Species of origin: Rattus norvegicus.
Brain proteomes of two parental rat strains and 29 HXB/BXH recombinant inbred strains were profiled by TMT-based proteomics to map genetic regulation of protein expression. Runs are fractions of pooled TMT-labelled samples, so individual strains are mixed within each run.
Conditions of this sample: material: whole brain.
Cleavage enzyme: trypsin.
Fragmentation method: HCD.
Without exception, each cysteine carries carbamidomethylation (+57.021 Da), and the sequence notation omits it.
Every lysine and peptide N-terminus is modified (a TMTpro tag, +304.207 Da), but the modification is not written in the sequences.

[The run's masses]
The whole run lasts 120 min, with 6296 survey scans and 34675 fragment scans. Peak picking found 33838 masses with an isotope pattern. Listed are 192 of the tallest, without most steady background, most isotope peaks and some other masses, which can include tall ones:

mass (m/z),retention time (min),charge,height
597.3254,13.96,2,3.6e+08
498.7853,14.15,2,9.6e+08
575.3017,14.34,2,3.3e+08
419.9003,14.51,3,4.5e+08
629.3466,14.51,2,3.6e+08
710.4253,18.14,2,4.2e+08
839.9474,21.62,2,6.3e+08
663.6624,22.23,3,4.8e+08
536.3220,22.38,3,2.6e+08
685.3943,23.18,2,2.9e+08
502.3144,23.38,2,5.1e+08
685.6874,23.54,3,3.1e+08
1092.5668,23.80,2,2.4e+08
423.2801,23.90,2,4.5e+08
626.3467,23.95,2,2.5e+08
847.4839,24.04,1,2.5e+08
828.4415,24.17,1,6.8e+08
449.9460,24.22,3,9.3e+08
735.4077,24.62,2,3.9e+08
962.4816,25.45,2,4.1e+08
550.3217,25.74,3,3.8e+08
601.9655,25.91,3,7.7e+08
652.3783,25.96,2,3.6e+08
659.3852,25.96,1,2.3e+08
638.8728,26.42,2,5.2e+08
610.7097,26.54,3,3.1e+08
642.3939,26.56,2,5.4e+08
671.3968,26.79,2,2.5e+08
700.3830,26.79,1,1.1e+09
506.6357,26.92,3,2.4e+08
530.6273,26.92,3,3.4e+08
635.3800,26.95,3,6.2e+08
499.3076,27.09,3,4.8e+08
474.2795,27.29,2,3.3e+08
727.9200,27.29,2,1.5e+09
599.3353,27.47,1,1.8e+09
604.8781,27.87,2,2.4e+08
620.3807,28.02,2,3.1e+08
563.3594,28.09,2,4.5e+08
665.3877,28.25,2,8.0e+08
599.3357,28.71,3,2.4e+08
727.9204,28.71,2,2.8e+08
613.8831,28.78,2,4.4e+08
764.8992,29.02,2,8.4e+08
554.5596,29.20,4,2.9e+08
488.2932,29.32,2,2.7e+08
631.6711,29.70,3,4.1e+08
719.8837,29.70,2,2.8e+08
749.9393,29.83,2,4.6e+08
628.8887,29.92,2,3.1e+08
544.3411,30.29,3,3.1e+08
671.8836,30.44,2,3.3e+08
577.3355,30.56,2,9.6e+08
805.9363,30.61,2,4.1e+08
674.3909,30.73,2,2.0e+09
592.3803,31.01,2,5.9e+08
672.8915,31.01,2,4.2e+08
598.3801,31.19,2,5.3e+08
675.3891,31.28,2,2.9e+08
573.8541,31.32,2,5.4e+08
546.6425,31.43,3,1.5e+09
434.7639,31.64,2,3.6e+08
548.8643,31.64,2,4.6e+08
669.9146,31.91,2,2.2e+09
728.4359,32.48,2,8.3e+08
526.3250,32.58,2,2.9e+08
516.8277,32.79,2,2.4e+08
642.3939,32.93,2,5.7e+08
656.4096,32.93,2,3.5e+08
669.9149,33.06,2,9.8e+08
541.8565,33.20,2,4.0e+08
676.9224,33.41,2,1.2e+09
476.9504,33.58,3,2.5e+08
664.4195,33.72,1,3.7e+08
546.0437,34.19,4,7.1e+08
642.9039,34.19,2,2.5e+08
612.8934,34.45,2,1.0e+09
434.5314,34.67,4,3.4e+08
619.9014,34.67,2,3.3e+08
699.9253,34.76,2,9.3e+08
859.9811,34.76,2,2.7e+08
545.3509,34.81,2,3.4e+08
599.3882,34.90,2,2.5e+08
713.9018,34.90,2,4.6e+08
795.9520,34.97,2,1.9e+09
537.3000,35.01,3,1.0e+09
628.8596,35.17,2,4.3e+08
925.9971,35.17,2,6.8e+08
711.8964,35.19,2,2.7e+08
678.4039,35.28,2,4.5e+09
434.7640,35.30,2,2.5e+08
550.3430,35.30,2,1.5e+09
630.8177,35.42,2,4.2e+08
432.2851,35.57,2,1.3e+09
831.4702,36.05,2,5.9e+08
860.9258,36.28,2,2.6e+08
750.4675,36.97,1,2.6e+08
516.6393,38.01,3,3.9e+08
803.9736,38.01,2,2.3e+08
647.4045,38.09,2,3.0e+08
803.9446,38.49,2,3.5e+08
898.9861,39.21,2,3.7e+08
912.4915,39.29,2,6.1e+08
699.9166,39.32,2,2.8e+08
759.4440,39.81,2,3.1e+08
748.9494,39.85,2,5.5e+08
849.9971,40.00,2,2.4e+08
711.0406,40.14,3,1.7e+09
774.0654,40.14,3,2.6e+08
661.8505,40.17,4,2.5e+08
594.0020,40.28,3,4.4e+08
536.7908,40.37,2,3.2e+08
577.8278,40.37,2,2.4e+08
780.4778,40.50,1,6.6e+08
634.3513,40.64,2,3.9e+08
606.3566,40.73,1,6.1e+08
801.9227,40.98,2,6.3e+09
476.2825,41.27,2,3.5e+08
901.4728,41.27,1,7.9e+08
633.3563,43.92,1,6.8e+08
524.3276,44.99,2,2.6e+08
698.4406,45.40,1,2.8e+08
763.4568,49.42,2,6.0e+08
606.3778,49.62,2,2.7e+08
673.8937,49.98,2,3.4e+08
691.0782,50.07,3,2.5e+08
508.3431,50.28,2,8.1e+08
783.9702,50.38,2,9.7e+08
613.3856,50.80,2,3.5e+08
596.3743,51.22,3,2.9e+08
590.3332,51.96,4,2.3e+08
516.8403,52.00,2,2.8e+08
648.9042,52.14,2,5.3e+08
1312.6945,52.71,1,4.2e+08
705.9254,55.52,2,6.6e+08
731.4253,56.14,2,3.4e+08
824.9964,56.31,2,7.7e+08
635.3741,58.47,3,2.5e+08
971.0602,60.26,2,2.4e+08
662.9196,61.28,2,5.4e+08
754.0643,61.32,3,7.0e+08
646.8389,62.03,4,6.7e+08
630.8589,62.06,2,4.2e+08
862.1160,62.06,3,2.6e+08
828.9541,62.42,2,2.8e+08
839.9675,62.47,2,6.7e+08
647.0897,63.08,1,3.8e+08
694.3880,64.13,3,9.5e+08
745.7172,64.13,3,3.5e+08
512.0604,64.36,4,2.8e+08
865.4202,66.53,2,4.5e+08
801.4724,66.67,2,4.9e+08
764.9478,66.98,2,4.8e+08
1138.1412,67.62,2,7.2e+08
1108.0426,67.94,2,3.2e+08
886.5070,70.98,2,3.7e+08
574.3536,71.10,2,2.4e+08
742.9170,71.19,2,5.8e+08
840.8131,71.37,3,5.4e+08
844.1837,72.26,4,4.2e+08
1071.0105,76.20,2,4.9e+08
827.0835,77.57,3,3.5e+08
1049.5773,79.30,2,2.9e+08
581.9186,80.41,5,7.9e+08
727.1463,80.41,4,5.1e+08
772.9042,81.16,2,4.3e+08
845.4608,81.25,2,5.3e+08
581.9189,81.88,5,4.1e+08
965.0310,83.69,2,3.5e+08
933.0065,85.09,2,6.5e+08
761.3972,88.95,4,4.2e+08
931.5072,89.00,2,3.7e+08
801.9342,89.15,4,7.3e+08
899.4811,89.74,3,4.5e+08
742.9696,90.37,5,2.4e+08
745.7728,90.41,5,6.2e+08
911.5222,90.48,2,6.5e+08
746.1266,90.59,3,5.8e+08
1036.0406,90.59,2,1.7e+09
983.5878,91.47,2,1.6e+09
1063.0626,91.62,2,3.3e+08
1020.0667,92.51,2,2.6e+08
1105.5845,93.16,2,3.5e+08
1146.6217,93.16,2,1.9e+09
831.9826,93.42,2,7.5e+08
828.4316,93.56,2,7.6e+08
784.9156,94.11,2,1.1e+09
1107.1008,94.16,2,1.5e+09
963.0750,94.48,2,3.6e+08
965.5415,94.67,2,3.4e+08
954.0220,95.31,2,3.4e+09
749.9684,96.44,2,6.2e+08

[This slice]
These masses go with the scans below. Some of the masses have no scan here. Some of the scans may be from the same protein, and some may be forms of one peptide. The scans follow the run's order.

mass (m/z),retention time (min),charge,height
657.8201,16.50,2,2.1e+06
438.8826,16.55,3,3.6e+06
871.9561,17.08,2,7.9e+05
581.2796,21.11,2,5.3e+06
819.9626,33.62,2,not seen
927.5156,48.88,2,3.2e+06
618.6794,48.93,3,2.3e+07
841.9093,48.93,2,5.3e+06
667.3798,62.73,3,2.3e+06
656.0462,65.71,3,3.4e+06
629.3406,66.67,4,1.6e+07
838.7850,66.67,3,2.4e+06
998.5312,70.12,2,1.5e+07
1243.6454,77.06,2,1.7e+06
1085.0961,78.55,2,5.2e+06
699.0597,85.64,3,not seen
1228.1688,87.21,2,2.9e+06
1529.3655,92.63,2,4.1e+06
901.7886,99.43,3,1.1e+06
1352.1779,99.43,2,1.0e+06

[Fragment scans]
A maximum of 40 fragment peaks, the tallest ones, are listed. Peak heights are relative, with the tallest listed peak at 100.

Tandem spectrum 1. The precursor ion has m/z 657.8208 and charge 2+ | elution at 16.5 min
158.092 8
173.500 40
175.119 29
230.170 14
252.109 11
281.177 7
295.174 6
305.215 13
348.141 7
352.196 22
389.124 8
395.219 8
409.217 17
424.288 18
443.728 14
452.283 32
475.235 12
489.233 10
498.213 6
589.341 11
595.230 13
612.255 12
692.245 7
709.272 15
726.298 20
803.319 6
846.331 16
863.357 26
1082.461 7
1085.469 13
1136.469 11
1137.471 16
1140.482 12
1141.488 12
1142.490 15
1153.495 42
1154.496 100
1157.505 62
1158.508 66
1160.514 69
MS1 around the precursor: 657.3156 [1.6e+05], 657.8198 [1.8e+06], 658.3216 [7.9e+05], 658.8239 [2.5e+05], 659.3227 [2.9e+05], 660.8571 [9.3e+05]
Explained peaks: y1-17 at 158.092, y1 at 175.119, intact tag at 305.215, internal NNC at 389.124, b4(2+) at 409.217, a1 at 424.288, b1 at 452.283, b5(2+) at 489.233, y3 at 498.213, b2 at 589.341, y4-17 at 595.230, y4 at 612.255, y5-17 at 709.272, y5 at 726.298, y6-17 at 846.331, y6 at 863.357
Peptide call: FHNNCYR - 0.99
Source protein: Sodium- and chloride-dependent glycine transporter 1 (Slc6a9, P28572) (or a close relative)

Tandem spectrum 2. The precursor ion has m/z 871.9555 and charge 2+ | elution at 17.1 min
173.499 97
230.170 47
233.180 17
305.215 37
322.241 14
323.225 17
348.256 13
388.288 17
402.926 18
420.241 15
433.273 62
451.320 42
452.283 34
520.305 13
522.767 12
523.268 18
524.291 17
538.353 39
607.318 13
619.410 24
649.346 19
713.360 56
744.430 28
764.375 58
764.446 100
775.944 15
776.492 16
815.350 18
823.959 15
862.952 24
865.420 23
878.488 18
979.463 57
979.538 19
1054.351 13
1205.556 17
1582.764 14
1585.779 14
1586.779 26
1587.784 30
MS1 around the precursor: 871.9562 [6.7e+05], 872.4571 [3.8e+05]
Explained peaks: intact tag at 305.215, b1 at 433.273, y1 at 451.320, b2 at 520.305, y2 at 538.353, b3 at 649.346, b4 at 764.375, y4 at 764.446, p-18(2+) at 862.952, b5 at 865.420, y5 at 878.488, b6 at 979.463, y6 at 979.538, b8 at 1205.556
Peptide call: QSEDTNPESK - 0.99
Source protein: Luc7-like protein (Luc7l3, D3ZFB2)

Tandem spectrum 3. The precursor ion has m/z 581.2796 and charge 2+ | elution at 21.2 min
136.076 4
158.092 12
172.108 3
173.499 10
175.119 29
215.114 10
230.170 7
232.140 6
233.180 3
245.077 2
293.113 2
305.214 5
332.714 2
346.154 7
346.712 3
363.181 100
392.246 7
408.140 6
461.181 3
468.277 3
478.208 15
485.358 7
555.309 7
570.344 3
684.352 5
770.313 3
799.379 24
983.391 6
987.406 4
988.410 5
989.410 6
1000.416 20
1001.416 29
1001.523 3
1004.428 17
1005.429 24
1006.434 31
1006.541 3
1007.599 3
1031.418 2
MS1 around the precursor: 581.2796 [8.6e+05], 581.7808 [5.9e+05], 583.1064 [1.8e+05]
Explained peaks: immonium Y at 136.076, y1-17 at 158.092, y1 at 175.119, y2-17 at 215.114, y2 at 232.140, internal ED at 245.077, internal YE at 293.113, intact tag at 305.214, y3-17 at 346.154, y3 at 363.181, b1 at 392.246, internal YED at 408.140, y4-17 at 461.181, y4 at 478.208, b2 at 555.309, b3 at 684.352, y6 at 770.313, b4 at 799.379
Peptide call: SYEDMGR - 0.70; or SYEMDGR - 0.05; or none of these - 0.25
The order of two neighbouring residues is in doubt.

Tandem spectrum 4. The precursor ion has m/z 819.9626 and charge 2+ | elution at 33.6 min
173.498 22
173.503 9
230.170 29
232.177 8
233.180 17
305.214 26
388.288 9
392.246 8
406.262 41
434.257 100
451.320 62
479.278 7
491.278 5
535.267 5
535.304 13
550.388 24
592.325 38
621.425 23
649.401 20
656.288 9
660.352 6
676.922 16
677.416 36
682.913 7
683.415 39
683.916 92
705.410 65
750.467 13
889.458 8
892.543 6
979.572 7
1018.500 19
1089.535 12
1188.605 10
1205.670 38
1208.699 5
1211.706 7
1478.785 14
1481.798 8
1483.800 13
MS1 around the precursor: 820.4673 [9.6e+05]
Explained peaks: intact tag at 305.214, a1 at 406.262, b1 at 434.257, y1 at 451.320, y2 at 550.388, y3 at 621.425, b3 at 660.352, y4 at 750.467, b6 at 889.458, y6 at 892.543, y7 at 979.572, b7 at 1018.500, b8 at 1089.535, b9 at 1188.605, y9 at 1205.670
Peptide call: EPESAAEAVK - 0.99
Source protein: ATP-dependent clpX-like chaperone, mitochondrial (Clpx, Q5U2U0)

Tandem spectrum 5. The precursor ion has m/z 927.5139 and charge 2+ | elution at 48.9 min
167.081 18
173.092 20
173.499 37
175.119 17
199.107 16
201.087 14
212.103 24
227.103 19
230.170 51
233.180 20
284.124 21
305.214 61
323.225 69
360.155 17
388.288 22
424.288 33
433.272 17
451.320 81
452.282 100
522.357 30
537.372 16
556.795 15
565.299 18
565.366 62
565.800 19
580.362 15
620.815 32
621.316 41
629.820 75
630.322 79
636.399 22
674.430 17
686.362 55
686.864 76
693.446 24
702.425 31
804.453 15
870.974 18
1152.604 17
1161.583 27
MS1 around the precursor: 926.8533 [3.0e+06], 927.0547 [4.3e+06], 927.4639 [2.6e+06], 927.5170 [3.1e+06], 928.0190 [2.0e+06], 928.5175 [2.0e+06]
Explained peaks: intact tag at 305.214, a1 at 424.288, y1 at 451.320, b1 at 452.282, a2 at 537.372, b2 at 565.366, y2 at 580.362, a3 at 674.430, y3 at 693.446, b3 at 702.425, y7 at 1152.604, b7 at 1161.583
Peptide call: FIHTNEDLEK - 0.99
Source protein: Glutathione S-transferase A6 (Gsta6, Q6AXY0)

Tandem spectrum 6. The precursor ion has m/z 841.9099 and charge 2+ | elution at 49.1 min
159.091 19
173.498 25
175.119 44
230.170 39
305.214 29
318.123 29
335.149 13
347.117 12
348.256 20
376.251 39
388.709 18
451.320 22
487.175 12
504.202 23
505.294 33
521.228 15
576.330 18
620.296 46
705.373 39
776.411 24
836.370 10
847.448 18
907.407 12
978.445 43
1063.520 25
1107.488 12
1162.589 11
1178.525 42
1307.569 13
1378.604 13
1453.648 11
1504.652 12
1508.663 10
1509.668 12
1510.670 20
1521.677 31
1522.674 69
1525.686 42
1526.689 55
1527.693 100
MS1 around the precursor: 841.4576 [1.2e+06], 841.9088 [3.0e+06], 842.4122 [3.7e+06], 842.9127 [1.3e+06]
Explained peaks: immonium W at 159.091, y1 at 175.119, intact tag at 305.214, y2-17 at 318.123, y2 at 335.149, internal WC at 347.117, a1 at 348.256, b1 at 376.251, y3-17 at 504.202, b2 at 505.294, y3 at 521.228, b3 at 576.330, y4 at 620.296, b4 at 705.373, b5 at 776.411, y6 at 836.370, b6 at 847.448, y7 at 907.407, y8 at 978.445, b8 at 1063.520, y9 at 1107.488, b9 at 1162.589, y10 at 1178.525, y11 at 1307.569
Peptide call: AEAEAASEVWCR - 0.99
Source protein: ArfGAP with FG repeats 2 (Agfg2, A0A8I6GAX8)

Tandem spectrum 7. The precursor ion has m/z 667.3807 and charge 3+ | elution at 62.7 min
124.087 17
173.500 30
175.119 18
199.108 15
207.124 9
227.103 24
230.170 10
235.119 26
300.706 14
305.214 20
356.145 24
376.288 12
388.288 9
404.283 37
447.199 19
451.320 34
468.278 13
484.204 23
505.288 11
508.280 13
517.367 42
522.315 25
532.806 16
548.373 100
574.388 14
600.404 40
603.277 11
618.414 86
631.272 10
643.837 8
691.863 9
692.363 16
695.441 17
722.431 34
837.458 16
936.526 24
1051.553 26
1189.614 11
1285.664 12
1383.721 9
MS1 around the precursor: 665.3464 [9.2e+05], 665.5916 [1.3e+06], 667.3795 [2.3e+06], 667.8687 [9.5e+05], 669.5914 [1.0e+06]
Explained peaks: y1 at 175.119, internal TP at 199.108, internal PH-28 at 207.124, internal PH at 235.119, intact tag at 305.214, a1 at 376.288, b1 at 404.283, internal PPHD at 447.199, y4-17 at 505.288, b2 at 517.367, y4 at 522.315, b7(2+) at 532.806, b3-18 at 600.404, b3 at 618.414, y12(2+) at 691.863, y6 at 722.431, y7 at 837.458, y8 at 936.526, y9 at 1051.553, y11 at 1285.664
Peptide call: VLTPPHDVDSLPHLR - 0.99
Source protein: Calmodulin regulated spectrin-associated protein family, member 3 (Camsap3, A0A8I6AHT4)

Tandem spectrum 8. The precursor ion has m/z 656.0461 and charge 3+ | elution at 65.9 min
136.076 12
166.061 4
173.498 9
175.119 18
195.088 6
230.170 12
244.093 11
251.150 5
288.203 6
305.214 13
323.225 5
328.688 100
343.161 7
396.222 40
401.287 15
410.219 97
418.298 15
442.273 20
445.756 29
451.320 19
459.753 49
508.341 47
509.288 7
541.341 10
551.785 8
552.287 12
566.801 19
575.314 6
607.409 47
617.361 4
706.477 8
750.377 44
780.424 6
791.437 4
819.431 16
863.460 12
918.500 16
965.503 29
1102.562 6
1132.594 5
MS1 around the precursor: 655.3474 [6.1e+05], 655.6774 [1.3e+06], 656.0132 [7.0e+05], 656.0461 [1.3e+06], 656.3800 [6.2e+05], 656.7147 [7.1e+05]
Explained peaks: immonium Y at 136.076, internal DQ at 244.093, intact tag at 305.214, b3(2+) at 328.688, internal VDQ at 343.161, b4(2+) at 410.219, b1 at 442.273, y1 at 451.320, b5(2+) at 459.753, y2 at 508.341, b6(2+) at 509.288, b2 at 541.341, b7(2+) at 566.801, y3 at 607.409, y4 at 706.477, a4 at 791.437, b4 at 819.431, b5 at 918.500, b7 at 1132.594
Peptide call: HVDYVVDQVVGK - 0.99
Source protein: DNA topoisomerase 2 (Top2b, A0A8I5Y7L4)
Probably mixed in: ICGDIHGQYTDLLR, charge 3, m/z 655.68; its peaks: y1 at 175.119, y2 at 288.203, y3 at 401.287, y5 at 617.361, b4 at 750.377, y6 at 780.424, b5 at 863.460, y8 at 965.503, y9 at 1102.562

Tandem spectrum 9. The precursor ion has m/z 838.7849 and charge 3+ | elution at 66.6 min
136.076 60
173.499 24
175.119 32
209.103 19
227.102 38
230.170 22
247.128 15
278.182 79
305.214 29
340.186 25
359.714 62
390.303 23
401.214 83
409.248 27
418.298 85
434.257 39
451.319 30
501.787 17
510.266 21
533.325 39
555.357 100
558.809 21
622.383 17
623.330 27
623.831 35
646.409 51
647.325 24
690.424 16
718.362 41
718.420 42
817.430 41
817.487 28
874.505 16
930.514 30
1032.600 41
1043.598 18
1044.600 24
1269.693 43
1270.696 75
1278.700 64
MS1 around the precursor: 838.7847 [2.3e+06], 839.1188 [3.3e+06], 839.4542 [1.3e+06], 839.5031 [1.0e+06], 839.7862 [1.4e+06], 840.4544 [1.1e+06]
Explained peaks: immonium Y at 136.076, y1 at 175.119, internal AH at 209.103, internal EP at 227.102, b2(2+) at 278.182, intact tag at 305.214, internal PEL at 340.186, b3(2+) at 359.714, a1 at 390.303, b4(2+) at 409.248, b1 at 418.298, b6(2+) at 501.787, y4 at 510.266, b2 at 555.357, b7(2+) at 558.809, b8(2+) at 623.330, b8(2+) isotope at 623.831, y5 at 647.325, a3 at 690.424, y6 at 718.362, b3 at 718.420, y7 at 817.430, b4 at 817.487, b5 at 874.505, y8 at 930.514, y9 at 1043.598, y11 at 1269.693
Peptide call: IHYVGQNEPELLVAHAYTR - 0.99
Source protein: Heme oxygenase 2 (Hmox2, P23711)

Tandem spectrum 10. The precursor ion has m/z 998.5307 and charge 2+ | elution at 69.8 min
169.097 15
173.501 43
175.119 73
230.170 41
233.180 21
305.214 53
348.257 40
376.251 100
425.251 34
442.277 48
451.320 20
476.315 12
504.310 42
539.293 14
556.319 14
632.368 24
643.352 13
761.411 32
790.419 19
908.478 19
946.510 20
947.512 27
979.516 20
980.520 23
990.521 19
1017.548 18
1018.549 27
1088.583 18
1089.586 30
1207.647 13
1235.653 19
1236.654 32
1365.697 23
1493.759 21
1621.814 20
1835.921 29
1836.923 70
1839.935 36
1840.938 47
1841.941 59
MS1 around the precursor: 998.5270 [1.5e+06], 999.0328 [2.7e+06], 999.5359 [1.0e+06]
Explained peaks: internal PA at 169.097, y1 at 175.119, intact tag at 305.214, a1 at 348.257, b1 at 376.251, y4-17 at 425.251, y4 at 442.277, a2 at 476.315, b2 at 504.310, y5-17 at 539.293, y5 at 556.319, b3 at 632.368, y6 at 643.352, b4 at 761.411, y7 at 790.419, b5 at 908.478, y9 at 946.510, b6 at 979.516, b6 isotope at 980.520, y10 at 1017.548, y11 at 1088.583, y12 at 1235.653
Peptide call: AQQEFAAGVFSNPAVR - 0.99
Source protein: Secretory carrier-associated membrane protein (Scamp3, E9PTW1)

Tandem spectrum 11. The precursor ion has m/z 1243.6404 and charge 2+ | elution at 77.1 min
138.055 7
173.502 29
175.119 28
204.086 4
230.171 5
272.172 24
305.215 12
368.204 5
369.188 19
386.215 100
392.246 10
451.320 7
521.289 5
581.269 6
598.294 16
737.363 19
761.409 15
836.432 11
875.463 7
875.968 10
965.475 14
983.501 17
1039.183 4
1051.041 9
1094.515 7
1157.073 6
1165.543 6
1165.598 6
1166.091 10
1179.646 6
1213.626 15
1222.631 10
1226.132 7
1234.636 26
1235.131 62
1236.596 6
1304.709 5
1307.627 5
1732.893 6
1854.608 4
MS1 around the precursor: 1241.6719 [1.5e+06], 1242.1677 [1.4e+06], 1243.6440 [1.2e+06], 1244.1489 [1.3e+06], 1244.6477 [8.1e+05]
Explained peaks: y1 at 175.119, y2 at 272.172, intact tag at 305.215, y3-18 at 368.204, y3-17 at 369.188, y3 at 386.215, b1 at 392.246, b2 at 521.289, y5-17 at 581.269, y5 at 598.294, b4 at 737.363, y14(2+) at 761.409, b5 at 836.432, y16(2+) at 875.463, y16(2+) isotope at 875.968, b6 at 965.475, y18(2+) at 983.501, b17(2+) at 1051.041, b7 at 1094.515, p-18(2+) at 1234.636, p-17(2+) at 1235.131, b9 at 1236.596, y12-17 at 1304.709, b10 at 1307.627, b14 at 1732.893
Peptide call: SESEVEEAAAIIAQRPDNPR - 0.99
Source protein: Drebrin (Dbn1, Q07266)

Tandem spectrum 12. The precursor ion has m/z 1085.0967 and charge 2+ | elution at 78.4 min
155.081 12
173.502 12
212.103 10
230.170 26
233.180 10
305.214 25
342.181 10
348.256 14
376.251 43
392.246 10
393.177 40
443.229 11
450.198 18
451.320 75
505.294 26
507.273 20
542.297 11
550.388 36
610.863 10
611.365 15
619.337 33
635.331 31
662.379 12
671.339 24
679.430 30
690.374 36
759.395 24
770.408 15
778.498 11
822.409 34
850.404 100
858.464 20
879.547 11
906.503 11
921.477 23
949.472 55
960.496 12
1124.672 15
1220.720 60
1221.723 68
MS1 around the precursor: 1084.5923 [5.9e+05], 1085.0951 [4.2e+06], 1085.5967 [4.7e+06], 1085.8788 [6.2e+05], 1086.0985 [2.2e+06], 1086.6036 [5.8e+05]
Explained peaks: intact tag at 305.214, internal PPF at 342.181, a1 at 348.256, b1 at 376.251, internal PPFT at 443.229, y1 at 451.320, b2 at 505.294, internal PPFTV at 542.297, y2 at 550.388, y8(2+) at 610.863, b3 at 619.337, a4 at 662.379, internal PPFTVE at 671.339, y3 at 679.430, b4 at 690.374, y4 at 778.498, a5 at 822.409, b5 at 850.404, y5 at 879.547, a6 at 921.477, b6 at 949.472, y8 at 1220.720, y8 isotope at 1221.723
Peptide call: AENACVPPFTVEVK - 0.99
Source protein: Glycine amidinotransferase, mitochondrial (Gatm, P50442)

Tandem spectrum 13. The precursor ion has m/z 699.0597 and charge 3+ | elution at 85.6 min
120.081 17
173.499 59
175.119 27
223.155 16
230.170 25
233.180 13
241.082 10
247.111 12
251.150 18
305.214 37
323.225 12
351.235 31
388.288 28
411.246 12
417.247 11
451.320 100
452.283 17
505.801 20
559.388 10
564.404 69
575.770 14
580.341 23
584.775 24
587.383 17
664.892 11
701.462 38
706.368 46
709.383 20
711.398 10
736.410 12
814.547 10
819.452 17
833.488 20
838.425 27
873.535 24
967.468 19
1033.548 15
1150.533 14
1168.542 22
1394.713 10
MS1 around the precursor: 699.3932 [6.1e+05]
Explained peaks: immonium F at 120.081, internal LH-28 at 223.155, internal LH at 251.150, intact tag at 305.214, y3(2+) at 351.235, y1 at 451.320, b1 at 452.283, y2 at 564.404, b2 at 580.341, y3 at 701.462, b3 at 709.383, y4 at 814.547, b4 at 838.425, b5 at 967.468, b7-18 at 1150.533, b7 at 1168.542, b9 at 1394.713
Peptide call: FQEEENSLLHLK - 0.99
Source protein: Serum paraoxonase/arylesterase 2 (Pon2, Q6AXM8)

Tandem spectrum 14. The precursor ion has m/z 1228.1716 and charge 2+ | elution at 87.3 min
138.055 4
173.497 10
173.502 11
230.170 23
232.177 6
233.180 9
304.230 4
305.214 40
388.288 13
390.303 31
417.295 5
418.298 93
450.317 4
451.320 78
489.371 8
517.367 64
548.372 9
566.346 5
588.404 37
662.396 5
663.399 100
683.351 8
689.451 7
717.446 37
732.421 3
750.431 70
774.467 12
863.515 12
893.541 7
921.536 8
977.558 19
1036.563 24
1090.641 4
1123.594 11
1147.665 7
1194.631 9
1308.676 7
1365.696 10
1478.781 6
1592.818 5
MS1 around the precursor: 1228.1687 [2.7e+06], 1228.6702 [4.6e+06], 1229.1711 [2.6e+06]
Explained peaks: intact tag at 305.214, a1 at 390.303, b1 at 418.298, y1 at 451.320, a2 at 489.371, b2 at 517.367, y2 at 566.346, b3 at 588.404, y3 at 663.399, a4 at 689.451, b4 at 717.446, y4-18 at 732.421, y4 at 750.431, b5 at 774.467, y5 at 863.515, a6 at 893.541, b6 at 921.536, y6 at 977.558, b7 at 1036.563, y7 at 1090.641, b8 at 1123.594, y8 at 1147.665, b9 at 1194.631, b10 at 1308.676, b11 at 1365.696, b12 at 1478.781, b13 at 1592.818
Peptide call: LVAEGFDSANGINISPDK - 0.99
Source protein: Serum paraoxonase/arylesterase 2 (Pon2, Q6AXM8)

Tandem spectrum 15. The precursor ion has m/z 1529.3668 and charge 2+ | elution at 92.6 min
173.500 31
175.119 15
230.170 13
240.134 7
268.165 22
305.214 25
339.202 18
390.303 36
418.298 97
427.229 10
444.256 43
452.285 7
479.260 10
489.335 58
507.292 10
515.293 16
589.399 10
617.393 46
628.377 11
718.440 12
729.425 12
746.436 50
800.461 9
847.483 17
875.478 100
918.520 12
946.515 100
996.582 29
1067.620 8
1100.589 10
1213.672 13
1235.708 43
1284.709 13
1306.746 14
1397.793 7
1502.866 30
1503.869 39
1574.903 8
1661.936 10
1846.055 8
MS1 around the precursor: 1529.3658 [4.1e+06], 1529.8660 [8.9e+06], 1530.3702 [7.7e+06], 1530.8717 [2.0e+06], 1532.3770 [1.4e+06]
Explained peaks: y1 at 175.119, internal APA at 240.134, internal PGL at 268.165, intact tag at 305.214, internal APGL at 339.202, a1 at 390.303, b1 at 418.298, y4-17 at 427.229, y4 at 444.256, internal PGLAL at 452.285, b2 at 489.335, internal PVAPAA at 507.292, y5 at 515.293, a3 at 589.399, b3 at 617.393, y6 at 628.377, a4 at 718.440, y7 at 729.425, b4 at 746.436, y8 at 800.461, a5 at 847.483, b5 at 875.478, a6 at 918.520, b6 at 946.515, y10 at 996.582, y11 at 1067.620, b8 at 1100.589, b9 at 1213.672, y13 at 1235.708, b10 at 1284.709, y14 at 1306.746, b11 at 1397.793, y16 at 1502.866, y16 isotope at 1503.869
Peptide call: LAQEEAPGLALSAPVAPAAPVATLAPATR - 0.99
Source protein: Calmodulin regulated spectrin-associated protein family, member 3 (Camsap3, A0A8I6AHT4)

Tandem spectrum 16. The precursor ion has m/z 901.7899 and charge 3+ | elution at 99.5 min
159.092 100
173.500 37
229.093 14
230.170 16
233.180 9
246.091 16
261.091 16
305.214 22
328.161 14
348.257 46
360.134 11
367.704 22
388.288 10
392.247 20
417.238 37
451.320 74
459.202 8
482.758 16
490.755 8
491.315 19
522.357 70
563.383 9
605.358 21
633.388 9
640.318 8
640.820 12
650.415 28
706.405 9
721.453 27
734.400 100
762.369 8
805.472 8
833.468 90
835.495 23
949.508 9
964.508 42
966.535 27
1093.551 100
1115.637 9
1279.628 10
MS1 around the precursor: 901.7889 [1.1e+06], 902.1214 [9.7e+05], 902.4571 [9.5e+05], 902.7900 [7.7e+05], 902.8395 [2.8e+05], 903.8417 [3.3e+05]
Explained peaks: immonium W at 159.092, internal NN at 229.093, internal MN at 246.091, internal ME at 261.091, intact tag at 305.214, internal NNV at 328.161, internal MNN at 360.134, b1 at 392.247, y1 at 451.320, internal MNNV at 459.202, b2 at 491.315, y2 at 522.357, b3 at 605.358, y3-17 at 633.388, y3 at 650.415, a4 at 706.405, y4 at 721.453, b4 at 734.400, a5 at 805.472, b5 at 833.468, y5 at 835.495, y6-17 at 949.508, b6 at 964.508, y6 at 966.535, b7 at 1093.551, b8 at 1279.628
Peptide call: SVNEVMEWMNNVMNAQAK - 0.99
Source protein: Heat shock protein 105 kDa (Hsph1, Q66HA8)

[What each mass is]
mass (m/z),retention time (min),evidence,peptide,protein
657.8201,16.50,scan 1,FHNNCYR,Slc6a9 (or a close relative)
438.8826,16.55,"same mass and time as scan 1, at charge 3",FHNNCYR,Slc6a9 (or a close relative)
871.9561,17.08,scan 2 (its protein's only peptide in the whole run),QSEDTNPESK,Luc7l3 (rests on one peptide)
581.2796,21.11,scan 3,SYEDMGR (uncertain),-
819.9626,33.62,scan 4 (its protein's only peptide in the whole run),EPESAAEAVK,Clpx (rests on one peptide)
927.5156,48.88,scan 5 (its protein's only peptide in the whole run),FIHTNEDLEK,Gsta6 (rests on one peptide)
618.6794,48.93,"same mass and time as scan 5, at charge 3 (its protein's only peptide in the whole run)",FIHTNEDLEK,Gsta6 (rests on one peptide)
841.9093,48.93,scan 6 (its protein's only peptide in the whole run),AEAEAASEVWCR,Agfg2 (rests on one peptide)
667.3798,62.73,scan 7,VLTPPHDVDSLPHLR,Camsap3
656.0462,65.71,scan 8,HVDYVVDQVVGK,Top2b
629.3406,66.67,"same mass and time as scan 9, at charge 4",IHYVGQNEPELLVAHAYTR,Hmox2
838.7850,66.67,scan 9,IHYVGQNEPELLVAHAYTR,Hmox2
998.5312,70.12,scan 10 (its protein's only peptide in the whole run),AQQEFAAGVFSNPAVR,Scamp3 (rests on one peptide)
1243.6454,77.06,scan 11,SESEVEEAAAIIAQRPDNPR,Dbn1
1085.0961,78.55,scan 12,AENACVPPFTVEVK,Gatm
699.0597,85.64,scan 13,FQEEENSLLHLK,Pon2
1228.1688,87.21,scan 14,LVAEGFDSANGINISPDK,Pon2
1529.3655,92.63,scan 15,LAQEEAPGLALSAPVAPAAPVATLAPATR,Camsap3
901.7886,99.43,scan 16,SVNEVMEWMNNVMNAQAK,Hsph1
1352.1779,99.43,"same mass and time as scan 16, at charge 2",SVNEVMEWMNNVMNAQAK,Hsph1

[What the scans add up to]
- Scans 7 and 15: 2 peptides of Calmodulin regulated spectrin-associated protein family, member 3 (Camsap3, A0A8I6AHT4). These scans cover residues 824-838 and 965-993 of its 1281 residues.
- Scans 13 and 14: 2 peptides of Serum paraoxonase/arylesterase 2 (Pon2, Q6AXM8). These scans cover residues 145-156 and 214-231 of its 354 residues.